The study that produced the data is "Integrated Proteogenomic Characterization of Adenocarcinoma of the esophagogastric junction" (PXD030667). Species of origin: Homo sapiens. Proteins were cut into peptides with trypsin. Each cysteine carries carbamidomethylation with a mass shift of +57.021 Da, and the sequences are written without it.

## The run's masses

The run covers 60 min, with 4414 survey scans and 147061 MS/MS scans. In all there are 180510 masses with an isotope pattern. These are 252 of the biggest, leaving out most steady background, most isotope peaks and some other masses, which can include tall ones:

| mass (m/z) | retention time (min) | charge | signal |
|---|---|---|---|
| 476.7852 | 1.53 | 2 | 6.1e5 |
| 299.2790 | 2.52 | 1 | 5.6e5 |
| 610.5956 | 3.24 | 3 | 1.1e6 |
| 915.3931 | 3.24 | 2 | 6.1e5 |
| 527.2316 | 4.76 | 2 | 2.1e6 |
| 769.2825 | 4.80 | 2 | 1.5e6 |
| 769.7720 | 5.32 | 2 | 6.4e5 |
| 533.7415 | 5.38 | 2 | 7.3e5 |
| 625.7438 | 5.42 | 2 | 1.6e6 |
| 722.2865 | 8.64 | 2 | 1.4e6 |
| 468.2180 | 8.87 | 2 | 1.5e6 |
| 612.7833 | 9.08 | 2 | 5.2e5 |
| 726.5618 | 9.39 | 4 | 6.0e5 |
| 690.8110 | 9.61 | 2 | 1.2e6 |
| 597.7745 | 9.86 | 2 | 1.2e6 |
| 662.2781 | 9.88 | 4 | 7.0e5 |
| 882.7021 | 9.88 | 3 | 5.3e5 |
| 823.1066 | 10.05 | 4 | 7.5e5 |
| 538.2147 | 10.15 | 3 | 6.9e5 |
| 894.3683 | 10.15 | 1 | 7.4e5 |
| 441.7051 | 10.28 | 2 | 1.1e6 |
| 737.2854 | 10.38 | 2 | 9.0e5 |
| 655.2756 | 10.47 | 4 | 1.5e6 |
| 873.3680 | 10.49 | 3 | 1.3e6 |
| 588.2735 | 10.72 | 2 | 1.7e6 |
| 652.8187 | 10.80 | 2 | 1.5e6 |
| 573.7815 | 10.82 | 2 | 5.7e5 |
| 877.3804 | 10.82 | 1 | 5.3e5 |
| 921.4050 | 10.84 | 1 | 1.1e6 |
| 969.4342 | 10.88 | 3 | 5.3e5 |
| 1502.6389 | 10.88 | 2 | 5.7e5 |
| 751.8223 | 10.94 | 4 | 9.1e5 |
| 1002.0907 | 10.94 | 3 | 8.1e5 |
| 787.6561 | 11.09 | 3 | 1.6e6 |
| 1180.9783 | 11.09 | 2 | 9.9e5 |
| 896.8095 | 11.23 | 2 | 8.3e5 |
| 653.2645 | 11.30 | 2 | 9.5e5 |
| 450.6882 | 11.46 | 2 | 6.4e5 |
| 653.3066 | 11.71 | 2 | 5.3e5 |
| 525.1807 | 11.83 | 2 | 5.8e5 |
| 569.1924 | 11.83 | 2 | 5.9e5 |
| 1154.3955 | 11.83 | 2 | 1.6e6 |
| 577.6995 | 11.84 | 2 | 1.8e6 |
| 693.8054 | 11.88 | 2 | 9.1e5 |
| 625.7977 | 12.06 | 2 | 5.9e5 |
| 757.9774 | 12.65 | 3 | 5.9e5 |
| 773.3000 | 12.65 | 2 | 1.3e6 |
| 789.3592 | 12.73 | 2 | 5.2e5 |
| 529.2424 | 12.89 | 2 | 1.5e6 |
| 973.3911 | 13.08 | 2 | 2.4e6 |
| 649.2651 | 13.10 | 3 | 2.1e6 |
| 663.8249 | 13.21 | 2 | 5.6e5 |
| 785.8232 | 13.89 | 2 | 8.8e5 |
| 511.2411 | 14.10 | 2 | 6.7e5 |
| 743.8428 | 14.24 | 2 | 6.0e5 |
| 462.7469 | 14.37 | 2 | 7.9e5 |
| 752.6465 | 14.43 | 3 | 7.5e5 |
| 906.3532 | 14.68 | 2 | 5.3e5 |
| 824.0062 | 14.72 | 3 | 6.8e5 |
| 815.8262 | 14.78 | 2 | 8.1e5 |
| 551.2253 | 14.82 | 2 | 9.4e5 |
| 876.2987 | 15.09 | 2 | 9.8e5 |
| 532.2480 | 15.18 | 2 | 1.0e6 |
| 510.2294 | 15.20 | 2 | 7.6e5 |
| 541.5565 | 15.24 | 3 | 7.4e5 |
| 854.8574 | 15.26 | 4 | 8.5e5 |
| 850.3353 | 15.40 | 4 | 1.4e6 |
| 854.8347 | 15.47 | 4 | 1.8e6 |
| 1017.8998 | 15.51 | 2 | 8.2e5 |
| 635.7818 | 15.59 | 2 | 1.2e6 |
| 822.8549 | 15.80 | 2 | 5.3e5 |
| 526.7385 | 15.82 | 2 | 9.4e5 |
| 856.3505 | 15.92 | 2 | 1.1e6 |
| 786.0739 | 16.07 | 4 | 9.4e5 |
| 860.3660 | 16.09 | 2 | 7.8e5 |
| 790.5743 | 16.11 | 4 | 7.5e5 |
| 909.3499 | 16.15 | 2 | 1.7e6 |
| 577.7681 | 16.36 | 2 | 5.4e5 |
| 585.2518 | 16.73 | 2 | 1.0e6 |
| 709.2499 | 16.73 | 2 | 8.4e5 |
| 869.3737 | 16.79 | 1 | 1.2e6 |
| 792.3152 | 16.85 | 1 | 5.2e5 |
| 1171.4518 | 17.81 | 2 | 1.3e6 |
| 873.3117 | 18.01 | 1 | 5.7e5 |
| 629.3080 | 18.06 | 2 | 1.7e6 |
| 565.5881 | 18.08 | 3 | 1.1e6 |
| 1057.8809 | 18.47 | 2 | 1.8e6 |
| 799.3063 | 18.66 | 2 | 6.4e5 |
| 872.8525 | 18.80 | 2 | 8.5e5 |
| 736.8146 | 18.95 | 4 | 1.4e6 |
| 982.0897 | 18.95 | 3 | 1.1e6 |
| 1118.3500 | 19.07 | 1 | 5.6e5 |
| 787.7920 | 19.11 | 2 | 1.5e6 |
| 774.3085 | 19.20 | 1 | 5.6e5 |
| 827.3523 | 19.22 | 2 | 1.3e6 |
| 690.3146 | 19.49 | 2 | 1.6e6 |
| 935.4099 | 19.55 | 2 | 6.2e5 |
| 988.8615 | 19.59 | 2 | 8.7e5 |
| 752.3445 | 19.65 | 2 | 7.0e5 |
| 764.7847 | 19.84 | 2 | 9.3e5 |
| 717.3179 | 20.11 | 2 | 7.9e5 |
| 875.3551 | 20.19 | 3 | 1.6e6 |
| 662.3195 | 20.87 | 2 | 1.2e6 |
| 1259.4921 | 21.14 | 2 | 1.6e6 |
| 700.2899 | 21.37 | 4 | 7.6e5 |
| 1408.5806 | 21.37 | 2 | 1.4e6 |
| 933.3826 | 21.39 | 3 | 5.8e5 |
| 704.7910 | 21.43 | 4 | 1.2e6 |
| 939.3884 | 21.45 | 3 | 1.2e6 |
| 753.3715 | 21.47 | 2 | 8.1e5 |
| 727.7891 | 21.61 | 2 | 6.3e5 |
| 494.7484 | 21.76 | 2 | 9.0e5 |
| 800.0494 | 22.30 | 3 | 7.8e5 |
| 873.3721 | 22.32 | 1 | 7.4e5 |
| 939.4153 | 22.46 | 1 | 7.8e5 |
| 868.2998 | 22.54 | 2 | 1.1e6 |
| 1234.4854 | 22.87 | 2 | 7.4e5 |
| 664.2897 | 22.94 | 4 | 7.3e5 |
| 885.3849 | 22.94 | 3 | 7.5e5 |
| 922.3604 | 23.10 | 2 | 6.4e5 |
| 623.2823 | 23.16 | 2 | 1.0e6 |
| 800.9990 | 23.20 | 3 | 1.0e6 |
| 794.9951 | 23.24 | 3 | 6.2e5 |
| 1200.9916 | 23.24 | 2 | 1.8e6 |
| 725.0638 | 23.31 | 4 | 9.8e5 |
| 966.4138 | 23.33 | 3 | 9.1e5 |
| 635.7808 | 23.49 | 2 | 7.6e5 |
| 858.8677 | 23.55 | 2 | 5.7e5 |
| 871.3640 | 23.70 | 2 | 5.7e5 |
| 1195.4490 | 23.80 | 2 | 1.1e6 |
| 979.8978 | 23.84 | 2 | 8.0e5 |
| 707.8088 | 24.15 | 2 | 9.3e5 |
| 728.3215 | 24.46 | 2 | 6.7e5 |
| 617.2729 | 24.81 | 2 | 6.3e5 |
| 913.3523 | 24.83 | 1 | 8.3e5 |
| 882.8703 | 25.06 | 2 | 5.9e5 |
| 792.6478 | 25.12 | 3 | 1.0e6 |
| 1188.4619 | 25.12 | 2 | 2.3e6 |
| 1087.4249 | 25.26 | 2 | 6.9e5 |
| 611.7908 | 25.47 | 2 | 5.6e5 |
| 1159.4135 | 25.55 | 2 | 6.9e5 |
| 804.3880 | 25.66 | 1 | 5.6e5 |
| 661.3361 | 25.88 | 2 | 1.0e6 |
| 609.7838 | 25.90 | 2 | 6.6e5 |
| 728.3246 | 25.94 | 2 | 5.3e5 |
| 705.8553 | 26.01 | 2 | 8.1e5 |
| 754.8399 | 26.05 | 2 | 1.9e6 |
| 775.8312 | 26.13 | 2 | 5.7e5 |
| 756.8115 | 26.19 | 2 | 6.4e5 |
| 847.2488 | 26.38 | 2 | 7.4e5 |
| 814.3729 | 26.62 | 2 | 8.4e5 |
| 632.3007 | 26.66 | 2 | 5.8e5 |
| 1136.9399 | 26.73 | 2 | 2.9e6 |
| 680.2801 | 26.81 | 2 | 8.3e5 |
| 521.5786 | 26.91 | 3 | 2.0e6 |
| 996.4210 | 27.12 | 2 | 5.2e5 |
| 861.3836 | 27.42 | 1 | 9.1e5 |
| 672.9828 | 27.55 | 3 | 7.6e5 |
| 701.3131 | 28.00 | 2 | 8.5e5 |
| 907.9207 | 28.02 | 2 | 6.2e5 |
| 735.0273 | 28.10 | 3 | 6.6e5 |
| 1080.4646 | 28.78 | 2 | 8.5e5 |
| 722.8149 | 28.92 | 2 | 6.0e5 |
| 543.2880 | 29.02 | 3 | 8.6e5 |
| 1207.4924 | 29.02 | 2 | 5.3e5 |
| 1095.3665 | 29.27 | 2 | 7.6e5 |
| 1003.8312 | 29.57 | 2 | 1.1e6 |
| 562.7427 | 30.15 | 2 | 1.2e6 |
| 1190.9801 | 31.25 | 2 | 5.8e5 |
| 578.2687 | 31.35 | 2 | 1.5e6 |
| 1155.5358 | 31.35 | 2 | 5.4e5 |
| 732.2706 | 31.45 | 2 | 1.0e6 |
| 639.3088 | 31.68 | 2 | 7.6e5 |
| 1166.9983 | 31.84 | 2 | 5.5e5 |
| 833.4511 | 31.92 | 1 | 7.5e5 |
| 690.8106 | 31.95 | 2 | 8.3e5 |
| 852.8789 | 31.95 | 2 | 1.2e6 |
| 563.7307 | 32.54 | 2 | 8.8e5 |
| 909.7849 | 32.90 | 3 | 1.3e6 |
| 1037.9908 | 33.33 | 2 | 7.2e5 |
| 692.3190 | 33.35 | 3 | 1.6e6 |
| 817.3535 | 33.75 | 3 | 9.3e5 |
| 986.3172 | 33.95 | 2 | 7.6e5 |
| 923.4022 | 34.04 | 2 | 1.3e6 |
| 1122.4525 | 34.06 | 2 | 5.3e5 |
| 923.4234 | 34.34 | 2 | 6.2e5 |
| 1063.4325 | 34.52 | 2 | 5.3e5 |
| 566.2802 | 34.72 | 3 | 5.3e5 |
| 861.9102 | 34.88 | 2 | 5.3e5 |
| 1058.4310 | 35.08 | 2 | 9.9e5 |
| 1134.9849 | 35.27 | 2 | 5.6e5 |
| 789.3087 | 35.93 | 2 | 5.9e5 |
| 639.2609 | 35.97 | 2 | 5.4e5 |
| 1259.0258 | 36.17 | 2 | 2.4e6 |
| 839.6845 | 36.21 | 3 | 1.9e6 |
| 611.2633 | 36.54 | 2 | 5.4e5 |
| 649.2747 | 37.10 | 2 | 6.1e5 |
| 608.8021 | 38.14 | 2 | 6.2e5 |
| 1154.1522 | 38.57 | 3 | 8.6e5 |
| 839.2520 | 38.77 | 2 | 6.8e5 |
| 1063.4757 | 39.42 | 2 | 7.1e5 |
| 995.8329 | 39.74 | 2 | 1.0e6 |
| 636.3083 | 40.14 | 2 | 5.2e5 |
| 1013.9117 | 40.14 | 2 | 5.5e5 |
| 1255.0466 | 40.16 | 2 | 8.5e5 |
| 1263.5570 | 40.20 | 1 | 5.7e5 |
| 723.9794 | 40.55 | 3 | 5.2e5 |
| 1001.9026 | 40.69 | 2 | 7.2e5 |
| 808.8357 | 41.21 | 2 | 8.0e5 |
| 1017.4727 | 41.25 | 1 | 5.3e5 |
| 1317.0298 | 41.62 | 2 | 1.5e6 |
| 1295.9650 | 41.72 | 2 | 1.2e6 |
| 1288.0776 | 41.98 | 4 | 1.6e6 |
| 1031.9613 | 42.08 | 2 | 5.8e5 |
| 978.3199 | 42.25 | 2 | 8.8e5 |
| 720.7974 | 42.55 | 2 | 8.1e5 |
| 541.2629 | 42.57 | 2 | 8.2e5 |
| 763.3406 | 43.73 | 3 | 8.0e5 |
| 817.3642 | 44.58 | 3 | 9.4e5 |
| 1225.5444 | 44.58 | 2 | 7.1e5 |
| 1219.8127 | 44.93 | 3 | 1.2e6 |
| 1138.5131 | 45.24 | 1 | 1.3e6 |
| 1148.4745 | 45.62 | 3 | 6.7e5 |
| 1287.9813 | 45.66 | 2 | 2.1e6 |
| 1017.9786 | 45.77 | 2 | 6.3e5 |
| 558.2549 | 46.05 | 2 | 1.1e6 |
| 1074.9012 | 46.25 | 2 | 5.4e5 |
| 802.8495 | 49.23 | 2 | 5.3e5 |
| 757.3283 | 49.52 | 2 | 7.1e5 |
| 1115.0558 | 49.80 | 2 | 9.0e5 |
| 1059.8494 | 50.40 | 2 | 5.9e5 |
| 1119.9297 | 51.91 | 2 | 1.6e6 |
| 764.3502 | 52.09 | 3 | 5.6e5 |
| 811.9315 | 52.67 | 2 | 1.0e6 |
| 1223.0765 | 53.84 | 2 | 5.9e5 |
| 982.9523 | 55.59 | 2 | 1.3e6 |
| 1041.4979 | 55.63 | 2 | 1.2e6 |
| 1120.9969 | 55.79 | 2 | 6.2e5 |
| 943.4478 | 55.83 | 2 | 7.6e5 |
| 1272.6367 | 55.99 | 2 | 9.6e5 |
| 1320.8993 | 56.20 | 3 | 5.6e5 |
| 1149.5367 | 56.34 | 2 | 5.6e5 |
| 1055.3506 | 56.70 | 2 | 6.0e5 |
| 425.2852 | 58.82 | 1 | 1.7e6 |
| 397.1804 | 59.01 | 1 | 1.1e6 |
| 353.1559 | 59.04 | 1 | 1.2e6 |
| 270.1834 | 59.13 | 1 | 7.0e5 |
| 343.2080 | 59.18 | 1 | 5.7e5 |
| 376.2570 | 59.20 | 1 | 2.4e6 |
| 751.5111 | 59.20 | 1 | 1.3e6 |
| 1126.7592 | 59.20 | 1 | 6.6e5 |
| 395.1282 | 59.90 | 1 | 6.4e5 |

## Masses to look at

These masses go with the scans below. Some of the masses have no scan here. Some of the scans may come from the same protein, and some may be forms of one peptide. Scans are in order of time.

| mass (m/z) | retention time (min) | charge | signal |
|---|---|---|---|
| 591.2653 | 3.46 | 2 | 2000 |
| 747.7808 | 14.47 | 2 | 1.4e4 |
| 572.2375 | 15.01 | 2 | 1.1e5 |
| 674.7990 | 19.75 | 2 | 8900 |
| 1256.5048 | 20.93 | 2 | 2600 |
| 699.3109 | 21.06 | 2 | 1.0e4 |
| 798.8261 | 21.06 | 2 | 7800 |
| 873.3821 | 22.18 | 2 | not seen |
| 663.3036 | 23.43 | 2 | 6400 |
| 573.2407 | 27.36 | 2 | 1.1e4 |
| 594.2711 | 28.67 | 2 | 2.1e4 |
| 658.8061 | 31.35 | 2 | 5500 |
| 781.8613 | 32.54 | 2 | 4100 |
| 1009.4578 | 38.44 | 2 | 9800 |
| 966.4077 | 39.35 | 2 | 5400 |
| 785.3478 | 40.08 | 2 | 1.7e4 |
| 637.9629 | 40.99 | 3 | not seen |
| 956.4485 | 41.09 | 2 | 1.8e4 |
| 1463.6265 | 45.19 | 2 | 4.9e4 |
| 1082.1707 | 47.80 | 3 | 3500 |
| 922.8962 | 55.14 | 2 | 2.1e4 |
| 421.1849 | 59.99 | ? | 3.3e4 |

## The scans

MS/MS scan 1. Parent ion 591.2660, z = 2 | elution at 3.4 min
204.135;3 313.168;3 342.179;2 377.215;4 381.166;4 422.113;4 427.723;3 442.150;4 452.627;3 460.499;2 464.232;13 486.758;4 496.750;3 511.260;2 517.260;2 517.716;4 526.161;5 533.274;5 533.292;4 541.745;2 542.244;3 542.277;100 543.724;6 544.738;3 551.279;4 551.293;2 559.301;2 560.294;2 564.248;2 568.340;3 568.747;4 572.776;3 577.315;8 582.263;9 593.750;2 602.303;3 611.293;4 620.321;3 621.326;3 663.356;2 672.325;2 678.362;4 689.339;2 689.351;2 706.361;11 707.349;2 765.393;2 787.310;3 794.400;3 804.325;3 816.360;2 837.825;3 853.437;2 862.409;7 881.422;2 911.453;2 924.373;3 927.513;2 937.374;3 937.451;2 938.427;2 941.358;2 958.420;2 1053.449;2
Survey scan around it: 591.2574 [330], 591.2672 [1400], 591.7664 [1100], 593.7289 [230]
Ion assignments: 204.135 = y2, 464.232 = b4-H3PO4, 542.277 = precursor-H3PO4^2+, 577.315 = b5-H3PO4, 582.263 = precursor-H2O^2+, 602.303 = y6-H2O, 620.321 = y6, 689.351 = y7-H3PO4, 706.361 = b6-H3PO4, 787.310 = y7, 804.325 = b6, 924.373 = y8, 937.451 = b9-H3PO4
Best candidate: RTHS(+79.97)IESSGK
Certainty: highly likely
Lower-ranked matches: RT(+79.97)HSIESSGK (less likely)
Positional isomers that this scan does not fully resolve.
Protein: Dual specificity mitogen-activated protein kinase kinase 4 (MAP2K4, P45985)

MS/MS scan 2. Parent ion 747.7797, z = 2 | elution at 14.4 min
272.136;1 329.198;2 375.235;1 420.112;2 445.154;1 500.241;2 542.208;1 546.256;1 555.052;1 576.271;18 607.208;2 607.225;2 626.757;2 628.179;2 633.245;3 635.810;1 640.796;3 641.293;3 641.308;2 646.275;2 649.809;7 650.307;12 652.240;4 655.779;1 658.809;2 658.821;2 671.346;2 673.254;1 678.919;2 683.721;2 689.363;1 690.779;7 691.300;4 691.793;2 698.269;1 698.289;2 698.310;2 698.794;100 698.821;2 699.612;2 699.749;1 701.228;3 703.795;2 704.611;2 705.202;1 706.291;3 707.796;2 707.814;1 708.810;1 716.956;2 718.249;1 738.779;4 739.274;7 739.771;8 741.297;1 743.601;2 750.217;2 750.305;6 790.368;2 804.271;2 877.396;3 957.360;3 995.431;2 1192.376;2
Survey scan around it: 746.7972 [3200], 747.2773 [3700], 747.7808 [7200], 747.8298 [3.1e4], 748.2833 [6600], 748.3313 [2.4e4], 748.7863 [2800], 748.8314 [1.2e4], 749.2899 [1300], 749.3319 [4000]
Ion assignments: 272.136 = b2, 576.271 = y5, 607.225 = b5-H3PO4, 641.293 = y11-H3PO4^2+, 691.300 = y6, 698.794 = precursor-H3PO4^2+, 705.202 = b5, 706.291 = b6-H3PO4, 738.779 = precursor-H2O^2+, 739.274 = precursor-NH3^2+, 739.771 = precursor-NH3^2+ 13C, 790.368 = y7, 804.271 = b6, 957.360 = y8, 1192.376 = b10
Best candidate: DRS(+79.97)VS(+79.97)VDSGEQR
Certainty: almost certain
Protein: B-cell CLL/lymphoma 9-like protein (BCL9L, Q86UU0)

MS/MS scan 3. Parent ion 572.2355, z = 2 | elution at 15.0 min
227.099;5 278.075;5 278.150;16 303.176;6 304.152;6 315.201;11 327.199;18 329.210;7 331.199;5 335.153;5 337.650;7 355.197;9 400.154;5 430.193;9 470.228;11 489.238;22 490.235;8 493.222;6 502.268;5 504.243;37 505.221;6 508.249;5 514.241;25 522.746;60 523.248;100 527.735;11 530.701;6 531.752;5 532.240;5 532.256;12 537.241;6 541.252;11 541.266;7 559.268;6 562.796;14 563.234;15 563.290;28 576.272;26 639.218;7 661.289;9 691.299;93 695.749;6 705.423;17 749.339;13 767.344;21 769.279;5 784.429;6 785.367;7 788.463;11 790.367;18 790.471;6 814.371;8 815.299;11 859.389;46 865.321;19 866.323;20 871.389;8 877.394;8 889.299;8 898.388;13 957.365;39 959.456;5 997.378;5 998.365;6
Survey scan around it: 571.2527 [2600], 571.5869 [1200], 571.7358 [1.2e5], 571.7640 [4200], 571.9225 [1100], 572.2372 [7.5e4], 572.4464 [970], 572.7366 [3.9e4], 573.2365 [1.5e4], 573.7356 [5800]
Compared with scan 2, the neutral mass is about 351.09 Da lighter. Shared peaks include that scan's y5, y6, y7 and y8.
Ion assignments: 303.176 = y2, 355.197 = b4-H3PO4, 470.228 = b5-H3PO4, 489.238 = y4, 523.248 = precursor-H3PO4^2+, 563.234 = precursor-H2O^2+, 576.272 = y5, 691.299 = y6, 790.367 = y7, 859.389 = y8-H3PO4, 957.365 = y8
Best candidate: SVS(+79.97)VDSGEQR
Certainty: highly likely
Protein: B-cell CLL/lymphoma 9-like protein (BCL9L, Q86UU0)

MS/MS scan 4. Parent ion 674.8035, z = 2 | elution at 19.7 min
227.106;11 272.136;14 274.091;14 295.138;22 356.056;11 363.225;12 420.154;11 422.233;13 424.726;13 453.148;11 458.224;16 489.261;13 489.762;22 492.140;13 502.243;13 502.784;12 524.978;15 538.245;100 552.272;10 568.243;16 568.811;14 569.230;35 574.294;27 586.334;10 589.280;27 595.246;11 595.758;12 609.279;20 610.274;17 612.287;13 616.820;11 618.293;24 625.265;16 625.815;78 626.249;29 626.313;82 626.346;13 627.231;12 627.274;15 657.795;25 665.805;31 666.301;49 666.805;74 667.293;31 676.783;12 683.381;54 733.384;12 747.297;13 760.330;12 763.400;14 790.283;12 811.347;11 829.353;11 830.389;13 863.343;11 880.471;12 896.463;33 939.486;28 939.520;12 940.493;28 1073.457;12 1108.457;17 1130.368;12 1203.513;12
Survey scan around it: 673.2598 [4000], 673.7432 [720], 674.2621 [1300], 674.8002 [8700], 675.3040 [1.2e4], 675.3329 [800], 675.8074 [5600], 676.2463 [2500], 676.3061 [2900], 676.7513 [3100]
Ion assignments: 295.138 = y5^2+, 453.148 = b3, 502.243 = y4, 589.280 = y5, 610.274 = y10^2+, 625.815 = precursor-H3PO4^2+, 626.313 = precursor-H3PO4^2+ 13C, 665.805 = precursor-H2O^2+, 666.301 = precursor-NH3^2+, 666.805 = precursor-NH3^2+ 13C, 760.330 = b6, 829.353 = b7-H2O, 896.463 = y8, 1073.457 = b9
Best candidate: ERS(+79.97)PPLSPEEK
Certainty: highly likely
Protein: Jouberin (AHI1, Q8N157)

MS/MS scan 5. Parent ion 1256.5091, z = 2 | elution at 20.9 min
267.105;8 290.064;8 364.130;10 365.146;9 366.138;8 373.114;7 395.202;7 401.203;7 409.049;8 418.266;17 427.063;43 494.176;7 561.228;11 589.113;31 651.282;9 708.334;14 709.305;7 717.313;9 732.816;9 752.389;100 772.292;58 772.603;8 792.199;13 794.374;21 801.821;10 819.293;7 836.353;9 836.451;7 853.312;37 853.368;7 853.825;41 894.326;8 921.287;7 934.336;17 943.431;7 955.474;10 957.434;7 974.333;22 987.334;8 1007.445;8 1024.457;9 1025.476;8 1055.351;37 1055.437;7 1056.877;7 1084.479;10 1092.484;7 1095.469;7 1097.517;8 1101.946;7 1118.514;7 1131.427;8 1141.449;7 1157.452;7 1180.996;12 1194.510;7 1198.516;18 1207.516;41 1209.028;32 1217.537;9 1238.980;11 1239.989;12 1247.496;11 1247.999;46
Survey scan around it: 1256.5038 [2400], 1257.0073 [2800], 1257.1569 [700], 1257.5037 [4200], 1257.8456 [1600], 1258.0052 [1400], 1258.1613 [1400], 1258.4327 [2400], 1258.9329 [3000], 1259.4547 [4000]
Ion assignments: none
Best candidate: no peptide assigned

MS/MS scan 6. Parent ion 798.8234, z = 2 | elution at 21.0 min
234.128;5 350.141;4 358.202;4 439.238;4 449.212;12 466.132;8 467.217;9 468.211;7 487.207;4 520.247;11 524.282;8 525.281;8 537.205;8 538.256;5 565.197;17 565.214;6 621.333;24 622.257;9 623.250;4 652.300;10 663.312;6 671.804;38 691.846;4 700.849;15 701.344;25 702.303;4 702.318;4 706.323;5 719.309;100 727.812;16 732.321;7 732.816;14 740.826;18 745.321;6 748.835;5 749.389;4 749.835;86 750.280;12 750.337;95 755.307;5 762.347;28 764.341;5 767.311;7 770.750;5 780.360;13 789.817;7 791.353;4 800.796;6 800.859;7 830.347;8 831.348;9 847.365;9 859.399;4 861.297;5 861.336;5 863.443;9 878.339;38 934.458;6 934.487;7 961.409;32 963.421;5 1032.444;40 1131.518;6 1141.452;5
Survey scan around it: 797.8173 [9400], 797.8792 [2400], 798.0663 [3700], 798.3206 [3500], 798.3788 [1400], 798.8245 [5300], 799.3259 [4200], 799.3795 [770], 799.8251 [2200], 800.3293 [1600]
Ion assignments: 358.202 = y4, 466.132 = b4, 467.217 = b5-H3PO4, 524.282 = y6-H3PO4, 537.205 = a5, 538.256 = b6-H3PO4, 565.197 = b5, 621.333 = y7-H3PO4, 622.257 = y6, 652.300 = b7-H3PO4, 671.804 = y13^2+, 706.323 = y14-H3PO4^2+, 719.309 = y7, 749.389 = y8-H3PO4, 749.835 = precursor-H3PO4^2+, 750.280 = b7, 750.337 = precursor-H3PO4^2+ 13C, 755.307 = y14^2+, 780.360 = b8-H3PO4, 789.817 = precursor-H2O^2+, 830.347 = y8-NH3, 831.348 = y8-NH3 13C, 847.365 = y8, 861.297 = b8-NH3, 863.443 = y9-H3PO4, 878.339 = b8, 961.409 = y9, 1032.444 = y10, 1131.518 = y11, 1141.452 = b11-H3PO4
Best candidate: SS(+79.97)PNVANQPPS(+79.97)PGGK
Certainty: highly likely
Protein: Afadin (AFDN, P55196)

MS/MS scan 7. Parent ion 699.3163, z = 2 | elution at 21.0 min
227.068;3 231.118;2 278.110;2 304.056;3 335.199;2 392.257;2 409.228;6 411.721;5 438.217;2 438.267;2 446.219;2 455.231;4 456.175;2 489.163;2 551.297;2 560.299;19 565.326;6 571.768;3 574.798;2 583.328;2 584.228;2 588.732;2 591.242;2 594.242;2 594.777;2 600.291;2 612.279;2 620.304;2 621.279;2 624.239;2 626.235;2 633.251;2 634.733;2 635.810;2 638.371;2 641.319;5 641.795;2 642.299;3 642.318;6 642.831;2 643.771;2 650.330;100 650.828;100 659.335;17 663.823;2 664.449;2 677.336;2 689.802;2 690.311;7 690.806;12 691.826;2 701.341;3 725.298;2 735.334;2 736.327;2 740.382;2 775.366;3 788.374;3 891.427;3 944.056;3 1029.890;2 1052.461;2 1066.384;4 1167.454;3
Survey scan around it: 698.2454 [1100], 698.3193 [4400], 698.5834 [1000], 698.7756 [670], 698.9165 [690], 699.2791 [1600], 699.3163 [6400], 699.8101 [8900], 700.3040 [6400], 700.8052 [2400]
Ion assignments: 278.110 = b3-H3PO4, 409.228 = y3, 411.721 = y6^2+, 446.219 = b8-H3PO4^2+, 455.231 = y7^2+, 489.163 = b4, 551.297 = y9-H2O^2+, 560.299 = y9^2+, 565.326 = y4, 650.330 = precursor-H3PO4^2+, 650.828 = precursor-H3PO4^2+ 13C, 677.336 = y5-NH3, 690.311 = precursor-H2O^2+, 690.806 = precursor-NH3^2+, 735.334 = b7-H3PO4, 891.427 = b8-H3PO4
Best candidate: (-17.03)-QS(+79.97)PLSQERPHR
Certainty: highly likely
Lower-ranked matches: (-17.03)-QSPLS(+79.97)QERPHR (less likely)
Positional isomers that this scan does not fully resolve.
Protein: NFAT activation molecule 1 (NFAM1, Q8NET5)

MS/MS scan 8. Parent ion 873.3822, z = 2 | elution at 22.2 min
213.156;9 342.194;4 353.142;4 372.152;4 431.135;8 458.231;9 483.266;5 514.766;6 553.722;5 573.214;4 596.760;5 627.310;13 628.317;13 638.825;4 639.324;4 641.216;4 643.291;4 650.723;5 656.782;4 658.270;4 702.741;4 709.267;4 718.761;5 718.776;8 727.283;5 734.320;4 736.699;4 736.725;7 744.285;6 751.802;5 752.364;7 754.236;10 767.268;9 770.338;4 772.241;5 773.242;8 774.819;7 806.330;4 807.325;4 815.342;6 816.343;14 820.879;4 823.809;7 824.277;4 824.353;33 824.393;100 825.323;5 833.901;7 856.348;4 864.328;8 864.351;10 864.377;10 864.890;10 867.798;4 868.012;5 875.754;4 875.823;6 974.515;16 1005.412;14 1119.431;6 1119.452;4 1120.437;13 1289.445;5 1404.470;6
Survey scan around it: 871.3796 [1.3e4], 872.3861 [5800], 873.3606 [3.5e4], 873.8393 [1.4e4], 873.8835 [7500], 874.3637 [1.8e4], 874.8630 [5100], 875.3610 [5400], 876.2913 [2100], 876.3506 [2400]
Ion assignments: 372.152 = b5-H3PO4, 483.266 = y5, 627.310 = y7, 638.825 = y14^2+, 639.324 = y14^2+ 13C, 752.364 = y17-H3PO4^2+, 754.236 = b9-H2O, 772.241 = b9, 820.879 = y18-H2O^2+, 824.393 = precursor-H3PO4^2+, 864.377 = precursor-H2O^2+, 974.515 = y10, 1119.452 = b12
Best candidate: SGTGS(+79.97)GGSTPHISGPGPGR
Certainty: less likely
Lower-ranked matches: S(+79.97)GTGSGGSTPHISGPGPGR (less likely); SGT(+79.97)GSGGSTPHISGPGPGR (less likely); SGTGSGGST(+79.97)PHISGPGPGR (less likely)
Positional isomers that this scan does not fully resolve.
Protein: BCL11 transcription factor A (BCL11A, Q9H165), if the peptide is right

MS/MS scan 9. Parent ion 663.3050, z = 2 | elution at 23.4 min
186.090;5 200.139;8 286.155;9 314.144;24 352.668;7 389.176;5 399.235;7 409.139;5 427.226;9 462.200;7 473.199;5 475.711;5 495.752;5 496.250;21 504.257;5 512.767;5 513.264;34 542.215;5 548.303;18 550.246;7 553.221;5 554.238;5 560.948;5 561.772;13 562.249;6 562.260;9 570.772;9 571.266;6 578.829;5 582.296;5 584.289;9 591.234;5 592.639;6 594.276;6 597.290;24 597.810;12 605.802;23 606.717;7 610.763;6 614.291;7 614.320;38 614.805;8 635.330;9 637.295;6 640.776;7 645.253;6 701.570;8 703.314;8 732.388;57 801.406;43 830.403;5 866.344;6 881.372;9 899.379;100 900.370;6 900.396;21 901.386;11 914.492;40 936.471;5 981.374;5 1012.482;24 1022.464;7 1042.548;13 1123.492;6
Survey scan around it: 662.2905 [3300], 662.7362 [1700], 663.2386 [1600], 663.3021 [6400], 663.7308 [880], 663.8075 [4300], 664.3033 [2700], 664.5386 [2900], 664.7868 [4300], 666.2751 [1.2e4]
Ion assignments: 186.090 = b2, 286.155 = a3, 314.144 = b3, 399.235 = a4, 427.226 = b4, 473.199 = PSNSS internal, 496.250 = b5-H3PO4, 548.303 = y5, 561.772 = y10-H2O^2+, 562.260 = y10-NH3^2+, 570.772 = y10^2+, 614.320 = precursor-H3PO4^2+, 635.330 = y6, 732.388 = y7, 801.406 = y8-H3PO4, 881.372 = y8-H2O, 899.379 = y8, 914.492 = y9-H3PO4, 1012.482 = y9, 1042.548 = y10-H3PO4, 1123.492 = y10-NH3
Best candidate: ANQIS(+79.97)PSNSSLK
Certainty: almost certain
Protein: B-cell CLL/lymphoma 9-like protein (BCL9L, Q86UU0)

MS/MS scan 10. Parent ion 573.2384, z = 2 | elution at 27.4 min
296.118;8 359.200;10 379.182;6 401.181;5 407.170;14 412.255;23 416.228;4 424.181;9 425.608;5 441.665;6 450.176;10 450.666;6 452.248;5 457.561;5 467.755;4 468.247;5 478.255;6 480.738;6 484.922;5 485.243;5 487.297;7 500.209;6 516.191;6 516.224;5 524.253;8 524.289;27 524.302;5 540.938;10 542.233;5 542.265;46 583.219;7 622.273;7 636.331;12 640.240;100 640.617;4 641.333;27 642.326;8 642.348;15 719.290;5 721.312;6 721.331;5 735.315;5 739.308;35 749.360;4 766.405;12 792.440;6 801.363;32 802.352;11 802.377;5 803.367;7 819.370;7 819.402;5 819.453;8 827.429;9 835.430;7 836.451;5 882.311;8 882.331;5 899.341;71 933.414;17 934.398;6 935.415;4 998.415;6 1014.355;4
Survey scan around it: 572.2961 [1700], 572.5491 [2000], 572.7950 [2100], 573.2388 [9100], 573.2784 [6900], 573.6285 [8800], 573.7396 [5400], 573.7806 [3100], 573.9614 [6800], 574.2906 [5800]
Ion assignments: 359.200 = y3, 379.182 = a3, 401.181 = y8-H3PO4^2+, 407.170 = b3, 441.665 = y8-NH3^2+, 450.176 = y8^2+, 485.243 = y5-H3PO4, 524.253 = precursor-H3PO4^2+, 542.265 = y6-H3PO4, 583.219 = y5, 640.240 = y6, 641.333 = y7-H3PO4, 739.308 = y7, 801.363 = y8-H3PO4, 882.311 = y8-NH3, 899.341 = y8, 998.415 = y9
Best candidate: FVCVGGS(+79.97)PSR
Certainty: highly likely
Protein: Uridine phosphorylase 1 (UPP1, Q16831)

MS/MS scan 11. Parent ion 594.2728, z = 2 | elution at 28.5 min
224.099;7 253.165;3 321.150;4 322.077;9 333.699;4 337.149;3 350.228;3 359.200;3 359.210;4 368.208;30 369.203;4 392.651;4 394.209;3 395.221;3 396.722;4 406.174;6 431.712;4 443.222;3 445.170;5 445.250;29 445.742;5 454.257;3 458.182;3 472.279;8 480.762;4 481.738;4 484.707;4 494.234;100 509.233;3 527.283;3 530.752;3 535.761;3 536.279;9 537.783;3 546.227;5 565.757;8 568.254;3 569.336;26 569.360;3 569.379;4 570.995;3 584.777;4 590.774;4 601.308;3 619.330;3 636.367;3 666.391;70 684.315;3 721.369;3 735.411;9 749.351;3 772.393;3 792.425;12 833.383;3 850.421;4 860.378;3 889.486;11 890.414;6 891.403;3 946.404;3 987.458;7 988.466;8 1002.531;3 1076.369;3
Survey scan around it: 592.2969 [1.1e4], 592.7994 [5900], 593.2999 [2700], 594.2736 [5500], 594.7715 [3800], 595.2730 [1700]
Ion assignments: 322.077 = PGS(+79.97) internal, 333.699 = y6^2+, 337.149 = b4-H2O, 359.200 = y3, 368.208 = y7-H3PO4^2+, 396.722 = y8-H3PO4^2+, 445.250 = y9-H3PO4^2+, 472.279 = y4, 480.762 = y10-H3PO4^2+, 494.234 = y9^2+, 569.336 = y5, 666.391 = y6, 735.411 = y7-H3PO4, 792.425 = y8-H3PO4, 833.383 = y7, 889.486 = y9-H3PO4, 890.414 = y8, 987.458 = y9, 988.466 = y9 13C
Best candidate: EAPGS(+79.97)PPLSPR
Certainty: almost certain
Protein: B-cell CLL/lymphoma 9-like protein (BCL9L, Q86UU0)

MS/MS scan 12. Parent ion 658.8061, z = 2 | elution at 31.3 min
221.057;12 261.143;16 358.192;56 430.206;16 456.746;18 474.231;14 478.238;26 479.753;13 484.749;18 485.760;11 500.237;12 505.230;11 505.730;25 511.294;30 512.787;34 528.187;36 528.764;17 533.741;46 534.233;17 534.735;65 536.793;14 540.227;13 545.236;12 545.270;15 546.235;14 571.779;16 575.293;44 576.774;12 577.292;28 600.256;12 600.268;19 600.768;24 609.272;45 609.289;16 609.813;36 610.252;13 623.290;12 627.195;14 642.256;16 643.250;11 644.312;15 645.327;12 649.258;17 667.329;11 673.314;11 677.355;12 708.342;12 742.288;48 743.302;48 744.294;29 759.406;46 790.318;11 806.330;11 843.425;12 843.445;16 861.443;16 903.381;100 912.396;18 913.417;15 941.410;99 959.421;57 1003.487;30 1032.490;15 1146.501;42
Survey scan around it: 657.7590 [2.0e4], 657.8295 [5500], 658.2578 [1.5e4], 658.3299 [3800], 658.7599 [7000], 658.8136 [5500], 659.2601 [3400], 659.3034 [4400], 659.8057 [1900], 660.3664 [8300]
Ion assignments: 261.143 = y2, 358.192 = y3, 479.753 = b10-H3PO4^2+, 576.774 = b11-NH3^2+, 609.813 = precursor-H3PO4^2+, 623.290 = y11^2+, 643.250 = PPS(+79.97)PSP internal, 677.355 = b7-H3PO4, 806.330 = y7, 861.443 = b9-H3PO4, 903.381 = y8, 941.410 = b9-H2O, 959.421 = b9, 1146.501 = y10
Best candidate: AVDKPPS(+79.97)PSPIE
Certainty: almost certain
Protein: BCL11 transcription factor A (BCL11A, Q9H165)

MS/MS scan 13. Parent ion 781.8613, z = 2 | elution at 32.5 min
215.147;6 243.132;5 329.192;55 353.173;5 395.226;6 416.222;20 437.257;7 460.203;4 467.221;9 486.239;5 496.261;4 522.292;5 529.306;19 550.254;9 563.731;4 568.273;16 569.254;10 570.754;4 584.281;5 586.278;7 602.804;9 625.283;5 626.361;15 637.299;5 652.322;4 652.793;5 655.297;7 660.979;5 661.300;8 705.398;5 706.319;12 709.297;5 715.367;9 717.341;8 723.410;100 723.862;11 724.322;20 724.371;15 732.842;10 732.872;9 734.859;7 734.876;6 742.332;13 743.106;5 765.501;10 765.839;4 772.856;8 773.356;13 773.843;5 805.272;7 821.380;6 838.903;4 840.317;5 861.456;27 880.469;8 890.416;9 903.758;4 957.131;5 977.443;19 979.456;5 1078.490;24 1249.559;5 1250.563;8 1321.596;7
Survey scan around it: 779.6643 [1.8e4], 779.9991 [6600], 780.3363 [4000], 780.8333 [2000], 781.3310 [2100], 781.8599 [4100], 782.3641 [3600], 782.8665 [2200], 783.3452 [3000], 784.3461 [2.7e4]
Ion assignments: 243.132 = b2, 329.192 = y3, 395.226 = PPLS internal, 416.222 = y4, 467.221 = b5-H2O, 529.306 = y5, 568.273 = b6-H2O, 569.254 = b6-NH3, 586.278 = b6, 625.283 = y12^2+, 626.361 = y6, 655.297 = b7-H2O, 705.398 = y7-H2O, 717.341 = y14^2+, 723.410 = y7, 732.872 = precursor-H3PO4^2+, 742.332 = b8-H3PO4, 772.856 = precursor-H2O^2+, 773.356 = precursor-NH3^2+, 840.317 = b8, 890.416 = y8, 977.443 = y9, 1078.490 = y10, 1249.559 = y12, 1250.563 = y12 13C
Best candidate: ELAGNTSS(+79.97)PPLSPGR
Certainty: highly likely
Protein: BCL11 transcription factor A (BCL11A, Q9H165)

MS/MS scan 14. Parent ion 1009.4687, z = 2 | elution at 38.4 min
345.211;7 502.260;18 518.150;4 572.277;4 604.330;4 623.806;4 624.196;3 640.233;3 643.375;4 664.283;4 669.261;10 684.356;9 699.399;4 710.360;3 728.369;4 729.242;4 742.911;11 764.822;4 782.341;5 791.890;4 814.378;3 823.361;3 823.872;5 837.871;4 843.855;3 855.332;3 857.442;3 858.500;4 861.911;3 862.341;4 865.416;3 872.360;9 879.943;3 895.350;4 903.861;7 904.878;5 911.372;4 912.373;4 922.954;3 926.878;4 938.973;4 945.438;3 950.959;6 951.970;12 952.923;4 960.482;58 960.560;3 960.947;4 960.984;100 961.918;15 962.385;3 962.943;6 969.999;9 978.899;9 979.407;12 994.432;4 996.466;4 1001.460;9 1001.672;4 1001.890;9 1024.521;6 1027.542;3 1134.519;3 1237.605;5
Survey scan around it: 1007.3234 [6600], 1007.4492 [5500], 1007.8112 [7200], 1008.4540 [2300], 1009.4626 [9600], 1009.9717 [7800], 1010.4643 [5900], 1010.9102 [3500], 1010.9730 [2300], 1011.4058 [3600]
Ion assignments: 502.260 = y4, 669.261 = y5, 684.356 = y6-H3PO4, 782.341 = y6, 960.482 = precursor-H3PO4^2+, 960.984 = precursor-H3PO4^2+ 13C, 994.432 = y8, 1024.521 = b8
Best candidate: YVLSNQYRPDIS(+79.97)PTER
Certainty: highly likely
Protein: Afadin (AFDN, P55196)

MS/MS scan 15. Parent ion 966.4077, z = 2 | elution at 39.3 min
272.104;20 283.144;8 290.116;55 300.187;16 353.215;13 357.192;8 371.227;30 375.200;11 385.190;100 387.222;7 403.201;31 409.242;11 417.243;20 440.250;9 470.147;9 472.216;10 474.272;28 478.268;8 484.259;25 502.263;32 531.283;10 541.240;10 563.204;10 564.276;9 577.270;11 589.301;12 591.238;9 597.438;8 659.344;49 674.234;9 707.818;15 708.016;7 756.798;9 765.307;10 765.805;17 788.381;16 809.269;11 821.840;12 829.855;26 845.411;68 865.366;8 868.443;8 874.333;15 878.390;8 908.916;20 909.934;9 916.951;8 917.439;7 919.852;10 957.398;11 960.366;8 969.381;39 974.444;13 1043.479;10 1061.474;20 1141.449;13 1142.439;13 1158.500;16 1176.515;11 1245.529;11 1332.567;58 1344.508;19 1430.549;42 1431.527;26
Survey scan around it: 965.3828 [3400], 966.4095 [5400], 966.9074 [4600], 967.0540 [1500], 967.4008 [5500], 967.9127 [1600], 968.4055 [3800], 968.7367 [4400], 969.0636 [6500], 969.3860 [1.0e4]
Ion assignments: 272.104 = b3-H2O, 290.116 = b3, 385.190 = b4-H2O, 387.222 = SLVS internal, 403.201 = b4, 417.243 = y3, 474.272 = a5, 484.259 = b5-H2O, 502.263 = b5, 531.283 = y4, 589.301 = b6, 659.344 = y5, 756.798 = y13-NH3^2+, 765.307 = y13^2+, 765.805 = y13^2+ 13C, 788.381 = y6, 821.840 = y14^2+, 845.411 = y7, 865.366 = y15^2+, 957.398 = precursor-H2O^2+, 974.444 = y8, 1043.479 = y9-H2O, 1061.474 = y9, 1158.500 = y10-H2O, 1176.515 = y10, 1245.529 = y11-H3PO4, 1332.567 = y12-H3PO4, 1430.549 = y12
Best candidate: AMSLVSS(+79.97)DSEGEQNELR
Certainty: about even
Lower-ranked matches: AMSLVSSDS(+79.97)EGEQNELR (about even)
Positional isomers that this scan does not fully resolve.
Protein: Inositol 1,4,5-trisphosphate-gated calcium channel ITPR1 (ITPR1, Q14643)

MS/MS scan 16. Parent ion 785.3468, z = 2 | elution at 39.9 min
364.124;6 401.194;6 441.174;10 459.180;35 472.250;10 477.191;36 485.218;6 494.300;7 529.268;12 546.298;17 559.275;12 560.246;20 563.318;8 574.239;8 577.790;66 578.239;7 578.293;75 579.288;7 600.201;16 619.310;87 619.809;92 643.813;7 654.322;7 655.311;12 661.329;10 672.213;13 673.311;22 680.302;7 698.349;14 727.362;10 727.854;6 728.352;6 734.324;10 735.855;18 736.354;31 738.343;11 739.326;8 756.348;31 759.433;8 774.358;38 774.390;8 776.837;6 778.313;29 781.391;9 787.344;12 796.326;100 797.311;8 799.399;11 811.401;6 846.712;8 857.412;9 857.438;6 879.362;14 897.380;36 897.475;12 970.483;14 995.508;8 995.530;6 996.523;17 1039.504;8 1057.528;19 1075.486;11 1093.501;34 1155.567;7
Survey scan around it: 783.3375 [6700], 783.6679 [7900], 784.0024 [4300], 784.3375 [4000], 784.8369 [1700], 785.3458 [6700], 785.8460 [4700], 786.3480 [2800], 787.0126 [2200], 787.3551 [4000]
Ion assignments: 472.250 = y5-NH3, 529.268 = y11^2+, 546.298 = y6, 577.790 = y12^2+, 578.293 = y12^2+ 13C, 619.310 = y13-H3PO4^2+, 619.809 = y13-H3PO4^2+ 13C, 661.329 = y7, 736.354 = precursor-H3PO4^2+, 776.837 = precursor-NH3^2+, 811.401 = b8-H3PO4, 1039.504 = y11-H2O, 1057.528 = y11
Best candidate: FST(+79.97)PPGELDGGISGR
Certainty: more likely than not
Lower-ranked matches: FS(+79.97)TPPGELDGGISGR (less likely)
Positional isomers that this scan does not fully resolve.
Protein: BCL11 transcription factor A (BCL11A, Q9H165)

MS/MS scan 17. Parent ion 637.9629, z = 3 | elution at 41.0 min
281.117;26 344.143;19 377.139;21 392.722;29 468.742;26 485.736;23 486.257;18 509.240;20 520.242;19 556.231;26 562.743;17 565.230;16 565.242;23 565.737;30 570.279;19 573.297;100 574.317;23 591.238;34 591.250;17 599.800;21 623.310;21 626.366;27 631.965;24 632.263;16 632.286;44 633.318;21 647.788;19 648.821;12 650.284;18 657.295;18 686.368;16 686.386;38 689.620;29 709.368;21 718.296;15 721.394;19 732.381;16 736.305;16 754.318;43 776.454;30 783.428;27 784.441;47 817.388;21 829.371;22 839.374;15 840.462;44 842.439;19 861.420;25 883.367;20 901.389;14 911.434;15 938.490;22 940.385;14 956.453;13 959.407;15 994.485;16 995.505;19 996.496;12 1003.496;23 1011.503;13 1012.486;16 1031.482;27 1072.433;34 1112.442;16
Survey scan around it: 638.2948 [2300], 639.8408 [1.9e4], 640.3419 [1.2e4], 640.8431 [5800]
Ion assignments: 468.742 = y11-H2O^2+, 556.231 = b10-H2O^2+, 565.242 = b10^2+, 573.297 = y7, 623.310 = y14^2+, 631.965 = precursor-H2O^3+, 632.286 = precursor-NH3^3+, 686.386 = y8, 736.305 = b6-H2O, 754.318 = b6, 783.428 = y9, 840.462 = y10, 883.367 = b7-H2O, 901.389 = b7, 940.385 = b8-H2O, 956.453 = precursor^2+, 994.485 = y12-NH3, 1011.503 = y12, 1031.482 = b10-H3PO4, 1072.433 = b9, 1112.442 = b10-NH3
Best candidate: RES(+79.97)LTSFGNGPLSAGGPGK
Certainty: about even
Lower-ranked matches: RESLT(+79.97)SFGNGPLSAGGPGK (less likely); RESLTS(+79.97)FGNGPLSAGGPGK (less likely)
Positional isomers that this scan does not fully resolve.
Protein: Inositol 1,4,5-trisphosphate-gated calcium channel ITPR1 (ITPR1, Q14643), if the peptide is right

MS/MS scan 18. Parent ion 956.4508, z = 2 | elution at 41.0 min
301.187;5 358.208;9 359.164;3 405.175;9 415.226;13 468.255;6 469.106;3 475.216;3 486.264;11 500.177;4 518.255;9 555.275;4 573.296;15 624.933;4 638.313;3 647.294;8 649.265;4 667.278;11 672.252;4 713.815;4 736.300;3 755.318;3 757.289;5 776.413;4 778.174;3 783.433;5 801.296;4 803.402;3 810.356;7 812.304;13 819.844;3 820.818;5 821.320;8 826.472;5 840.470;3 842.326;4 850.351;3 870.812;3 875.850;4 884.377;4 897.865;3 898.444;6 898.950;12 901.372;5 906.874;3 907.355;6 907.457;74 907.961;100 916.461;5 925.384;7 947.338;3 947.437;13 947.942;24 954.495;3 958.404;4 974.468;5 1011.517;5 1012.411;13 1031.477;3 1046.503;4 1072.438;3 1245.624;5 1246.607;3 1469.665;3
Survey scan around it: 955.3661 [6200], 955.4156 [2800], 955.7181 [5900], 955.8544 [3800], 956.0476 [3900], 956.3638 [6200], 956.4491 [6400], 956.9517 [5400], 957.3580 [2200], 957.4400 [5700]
Ion assignments: 301.187 = y3, 358.208 = y4, 415.226 = y5, 468.255 = b4-H3PO4, 486.264 = y6, 573.296 = y7, 649.265 = b5-H2O, 667.278 = b5, 713.815 = b13^2+, 736.300 = b6-H2O, 783.433 = y9, 803.402 = b7-H3PO4, 840.470 = y10, 901.372 = b7, 907.457 = precursor-H3PO4^2+, 907.961 = precursor-H3PO4^2+ 13C, 947.437 = precursor-H2O^2+, 947.942 = precursor-NH3^2+, 954.495 = y11, 958.404 = b8, 974.468 = b9-H3PO4, 1011.517 = y12, 1031.477 = b10-H3PO4, 1072.438 = b9, 1245.624 = y14
Best candidate: RES(+79.97)LTSFGNGPLSAGGPGK
Certainty: almost certain
Protein: Inositol 1,4,5-trisphosphate-gated calcium channel ITPR1 (ITPR1, Q14643)

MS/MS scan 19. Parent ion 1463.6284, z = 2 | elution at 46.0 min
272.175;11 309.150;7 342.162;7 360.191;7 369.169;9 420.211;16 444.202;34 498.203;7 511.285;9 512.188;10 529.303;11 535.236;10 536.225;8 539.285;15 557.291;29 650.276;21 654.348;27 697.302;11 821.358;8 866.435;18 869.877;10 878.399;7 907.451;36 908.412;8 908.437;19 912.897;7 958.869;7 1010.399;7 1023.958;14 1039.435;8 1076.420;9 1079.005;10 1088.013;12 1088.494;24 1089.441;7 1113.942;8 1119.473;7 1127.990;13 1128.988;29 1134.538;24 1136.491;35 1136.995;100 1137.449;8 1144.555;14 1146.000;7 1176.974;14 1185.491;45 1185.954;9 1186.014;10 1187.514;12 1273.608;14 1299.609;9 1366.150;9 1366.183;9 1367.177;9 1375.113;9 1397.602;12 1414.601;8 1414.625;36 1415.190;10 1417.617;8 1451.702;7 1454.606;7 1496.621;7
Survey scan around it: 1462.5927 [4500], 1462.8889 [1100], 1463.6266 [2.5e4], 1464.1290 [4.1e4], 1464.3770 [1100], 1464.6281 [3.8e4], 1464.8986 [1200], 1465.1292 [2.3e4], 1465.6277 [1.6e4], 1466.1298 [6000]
Ion assignments: 420.211 = y4, 444.202 = b5, 539.285 = b6-H2O, 557.291 = b6, 650.276 = PPNPED internal, 654.348 = b7, 697.302 = y6, 907.451 = y8, 1010.399 = b18^2+, 1039.435 = y18-H3PO4^2+, 1136.491 = y20-H3PO4^2+, 1176.974 = y20-NH3^2+, 1185.491 = y20^2+, 1299.609 = y12-H3PO4, 1397.602 = y12, 1414.625 = precursor-H3PO4^2+, 1454.606 = precursor-H2O^2+
Best candidate: TGDLGIPPNPEDRS(+79.97)PS(+79.97)PEPIYNSEGK
Certainty: highly likely
Protein: Isoform 5 of Splicing factor 1 (SF1, Q15637-5) (or a close relative)

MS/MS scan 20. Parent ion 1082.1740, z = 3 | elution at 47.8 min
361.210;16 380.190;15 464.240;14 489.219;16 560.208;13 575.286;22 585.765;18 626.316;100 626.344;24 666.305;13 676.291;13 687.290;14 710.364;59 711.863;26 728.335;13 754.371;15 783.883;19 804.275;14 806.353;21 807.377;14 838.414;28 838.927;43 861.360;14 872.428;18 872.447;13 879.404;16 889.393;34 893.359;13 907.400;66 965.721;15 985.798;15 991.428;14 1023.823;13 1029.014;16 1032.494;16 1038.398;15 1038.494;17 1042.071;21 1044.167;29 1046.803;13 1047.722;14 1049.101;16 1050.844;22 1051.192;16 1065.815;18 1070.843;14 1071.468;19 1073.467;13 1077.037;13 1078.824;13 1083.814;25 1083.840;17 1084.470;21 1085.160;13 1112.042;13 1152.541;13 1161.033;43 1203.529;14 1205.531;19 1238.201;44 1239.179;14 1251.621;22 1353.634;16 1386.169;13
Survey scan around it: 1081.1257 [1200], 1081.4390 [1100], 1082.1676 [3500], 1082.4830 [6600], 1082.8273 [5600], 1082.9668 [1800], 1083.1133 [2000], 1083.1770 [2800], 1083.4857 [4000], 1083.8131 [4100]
Ion assignments: 838.927 = b19^2+, 872.428 = b10, 1205.531 = b28-NH3^2+
Best candidate: PPPGPGPGNTTRFGSGAAGGSGSSSSNSSGDALVTR
Certainty: about even
Lower-ranked matches: VQCSPDVGLTCRNREQASGLCYNYQIR (less likely)
The evidence is split between these peptides.

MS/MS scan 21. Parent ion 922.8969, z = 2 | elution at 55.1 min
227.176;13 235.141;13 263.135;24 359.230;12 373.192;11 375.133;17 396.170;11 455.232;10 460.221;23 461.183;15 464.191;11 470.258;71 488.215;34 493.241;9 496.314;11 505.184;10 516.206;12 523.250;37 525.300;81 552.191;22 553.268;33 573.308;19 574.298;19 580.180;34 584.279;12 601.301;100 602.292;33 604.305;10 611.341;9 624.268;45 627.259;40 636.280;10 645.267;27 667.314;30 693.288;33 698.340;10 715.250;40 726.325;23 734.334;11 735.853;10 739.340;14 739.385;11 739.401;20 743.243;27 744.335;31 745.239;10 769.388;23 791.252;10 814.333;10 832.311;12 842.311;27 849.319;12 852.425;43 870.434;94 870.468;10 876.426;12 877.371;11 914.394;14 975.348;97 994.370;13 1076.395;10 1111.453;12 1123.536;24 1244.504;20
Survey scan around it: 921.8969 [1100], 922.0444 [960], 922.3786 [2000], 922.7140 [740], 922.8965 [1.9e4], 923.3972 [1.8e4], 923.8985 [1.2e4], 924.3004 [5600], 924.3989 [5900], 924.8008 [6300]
Ion assignments: 227.176 = b2, 235.141 = YV-CO internal, 263.135 = YV internal, 375.133 = DQM internal, 396.170 = y3, 470.258 = b4, 488.215 = LDQM internal, 573.308 = a5, 580.180 = PSS(+79.97)PM internal, 584.279 = b5-NH3, 601.301 = b5, 624.268 = y5, 693.288 = y6-H3PO4, 698.340 = b6, 743.243 = PSS(+79.97)PMY internal, 769.388 = b7, 791.252 = y6, 852.425 = b8-H2O, 870.434 = b8, 877.371 = y8-H3PO4, 914.394 = precursor-NH3^2+, 975.348 = y8, 1076.395 = y9, 1123.536 = b11-H3PO4, 1244.504 = y11
Best candidate: ILDQMPATPSS(+79.97)PMYVD
Certainty: highly likely
Lower-ranked matches: ILDQMPATPS(+79.97)SPMYVD (less likely)
Positional isomers that this scan does not fully resolve.
Protein: Dual specificity mitogen-activated protein kinase kinase 4 (MAP2K4, P45985)

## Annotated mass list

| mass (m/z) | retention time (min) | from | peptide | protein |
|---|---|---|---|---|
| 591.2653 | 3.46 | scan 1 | RTHS(+79.97)IESSGK (site uncertain) | MAP2K4 |
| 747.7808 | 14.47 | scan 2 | DRS(+79.97)VS(+79.97)VDSGEQR | BCL9L |
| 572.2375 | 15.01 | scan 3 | SVS(+79.97)VDSGEQR | BCL9L |
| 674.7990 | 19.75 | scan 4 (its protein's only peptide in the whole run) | ERS(+79.97)PPLSPEEK | AHI1 (rests on one peptide) |
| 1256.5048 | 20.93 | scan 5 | unknown | - |
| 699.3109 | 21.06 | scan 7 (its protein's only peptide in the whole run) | (-17.03)-QS(+79.97)PLSQERPHR (site uncertain) | NFAM1 (rests on one peptide) |
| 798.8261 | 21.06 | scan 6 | SS(+79.97)PNVANQPPS(+79.97)PGGK | AFDN |
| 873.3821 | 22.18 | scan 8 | SGTGS(+79.97)GGSTPHISGPGPGR (only a guess) | BCL11A, if the peptide is right |
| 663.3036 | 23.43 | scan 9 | ANQIS(+79.97)PSNSSLK | BCL9L |
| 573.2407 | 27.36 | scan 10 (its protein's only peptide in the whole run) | FVCVGGS(+79.97)PSR | UPP1 (rests on one peptide) |
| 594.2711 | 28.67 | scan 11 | EAPGS(+79.97)PPLSPR | BCL9L |
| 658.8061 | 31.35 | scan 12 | AVDKPPS(+79.97)PSPIE | BCL11A |
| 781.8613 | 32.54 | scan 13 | ELAGNTSS(+79.97)PPLSPGR | BCL11A |
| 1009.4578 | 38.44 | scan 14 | YVLSNQYRPDIS(+79.97)PTER | AFDN |
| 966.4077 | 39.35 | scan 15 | AMSLVSS(+79.97)DSEGEQNELR (site uncertain) | ITPR1 |
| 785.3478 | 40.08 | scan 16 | FST(+79.97)PPGELDGGISGR (site uncertain) | BCL11A |
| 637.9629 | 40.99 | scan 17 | RES(+79.97)LTSFGNGPLSAGGPGK (uncertain) | ITPR1, if the peptide is right |
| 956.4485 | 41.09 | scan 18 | RES(+79.97)LTSFGNGPLSAGGPGK | ITPR1 |
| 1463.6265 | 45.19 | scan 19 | TGDLGIPPNPEDRS(+79.97)PS(+79.97)PEPIYNSEGK | SF1 (or a close relative) |
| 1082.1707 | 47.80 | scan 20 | PPPGPGPGNTTRFGSGAAGGSGSSSSNSSGDALVTR (only a guess) | - |
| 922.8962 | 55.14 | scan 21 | ILDQMPATPSS(+79.97)PMYVD (site uncertain) | MAP2K4 |
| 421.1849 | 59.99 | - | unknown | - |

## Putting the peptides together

- Scans 1 and 21: 2 peptides of Dual specificity mitogen-activated protein kinase kinase 4 (MAP2K4, P45985). These scans cover residues 77-86 and 384-399 of its 399 residues.
- Scans 2, 3, 9 and 11: 4 peptides of B-cell CLL/lymphoma 9-like protein (BCL9L, Q86UU0). These scans cover residues 17-27, 84-95 and 114-125 of its 1499 residues.
- Scans 6 and 14: 2 peptides of Afadin (AFDN, P55196). These scans cover residues 644-659 and 1172-1186 of its 1824 residues.
- Scans 12, 13 and 16: 3 peptides of BCL11 transcription factor A (BCL11A, Q9H165). These scans cover residues 80-91, 321-335 and 699-713 of its 835 residues. Scan 8 may belong here too.
- Scans 15 and 18: 2 peptides of Inositol 1,4,5-trisphosphate-gated calcium channel ITPR1 (ITPR1, Q14643). These scans cover residues 1762-1780 and 2688-2704 of its 2758 residues. Scan 17 may belong here too.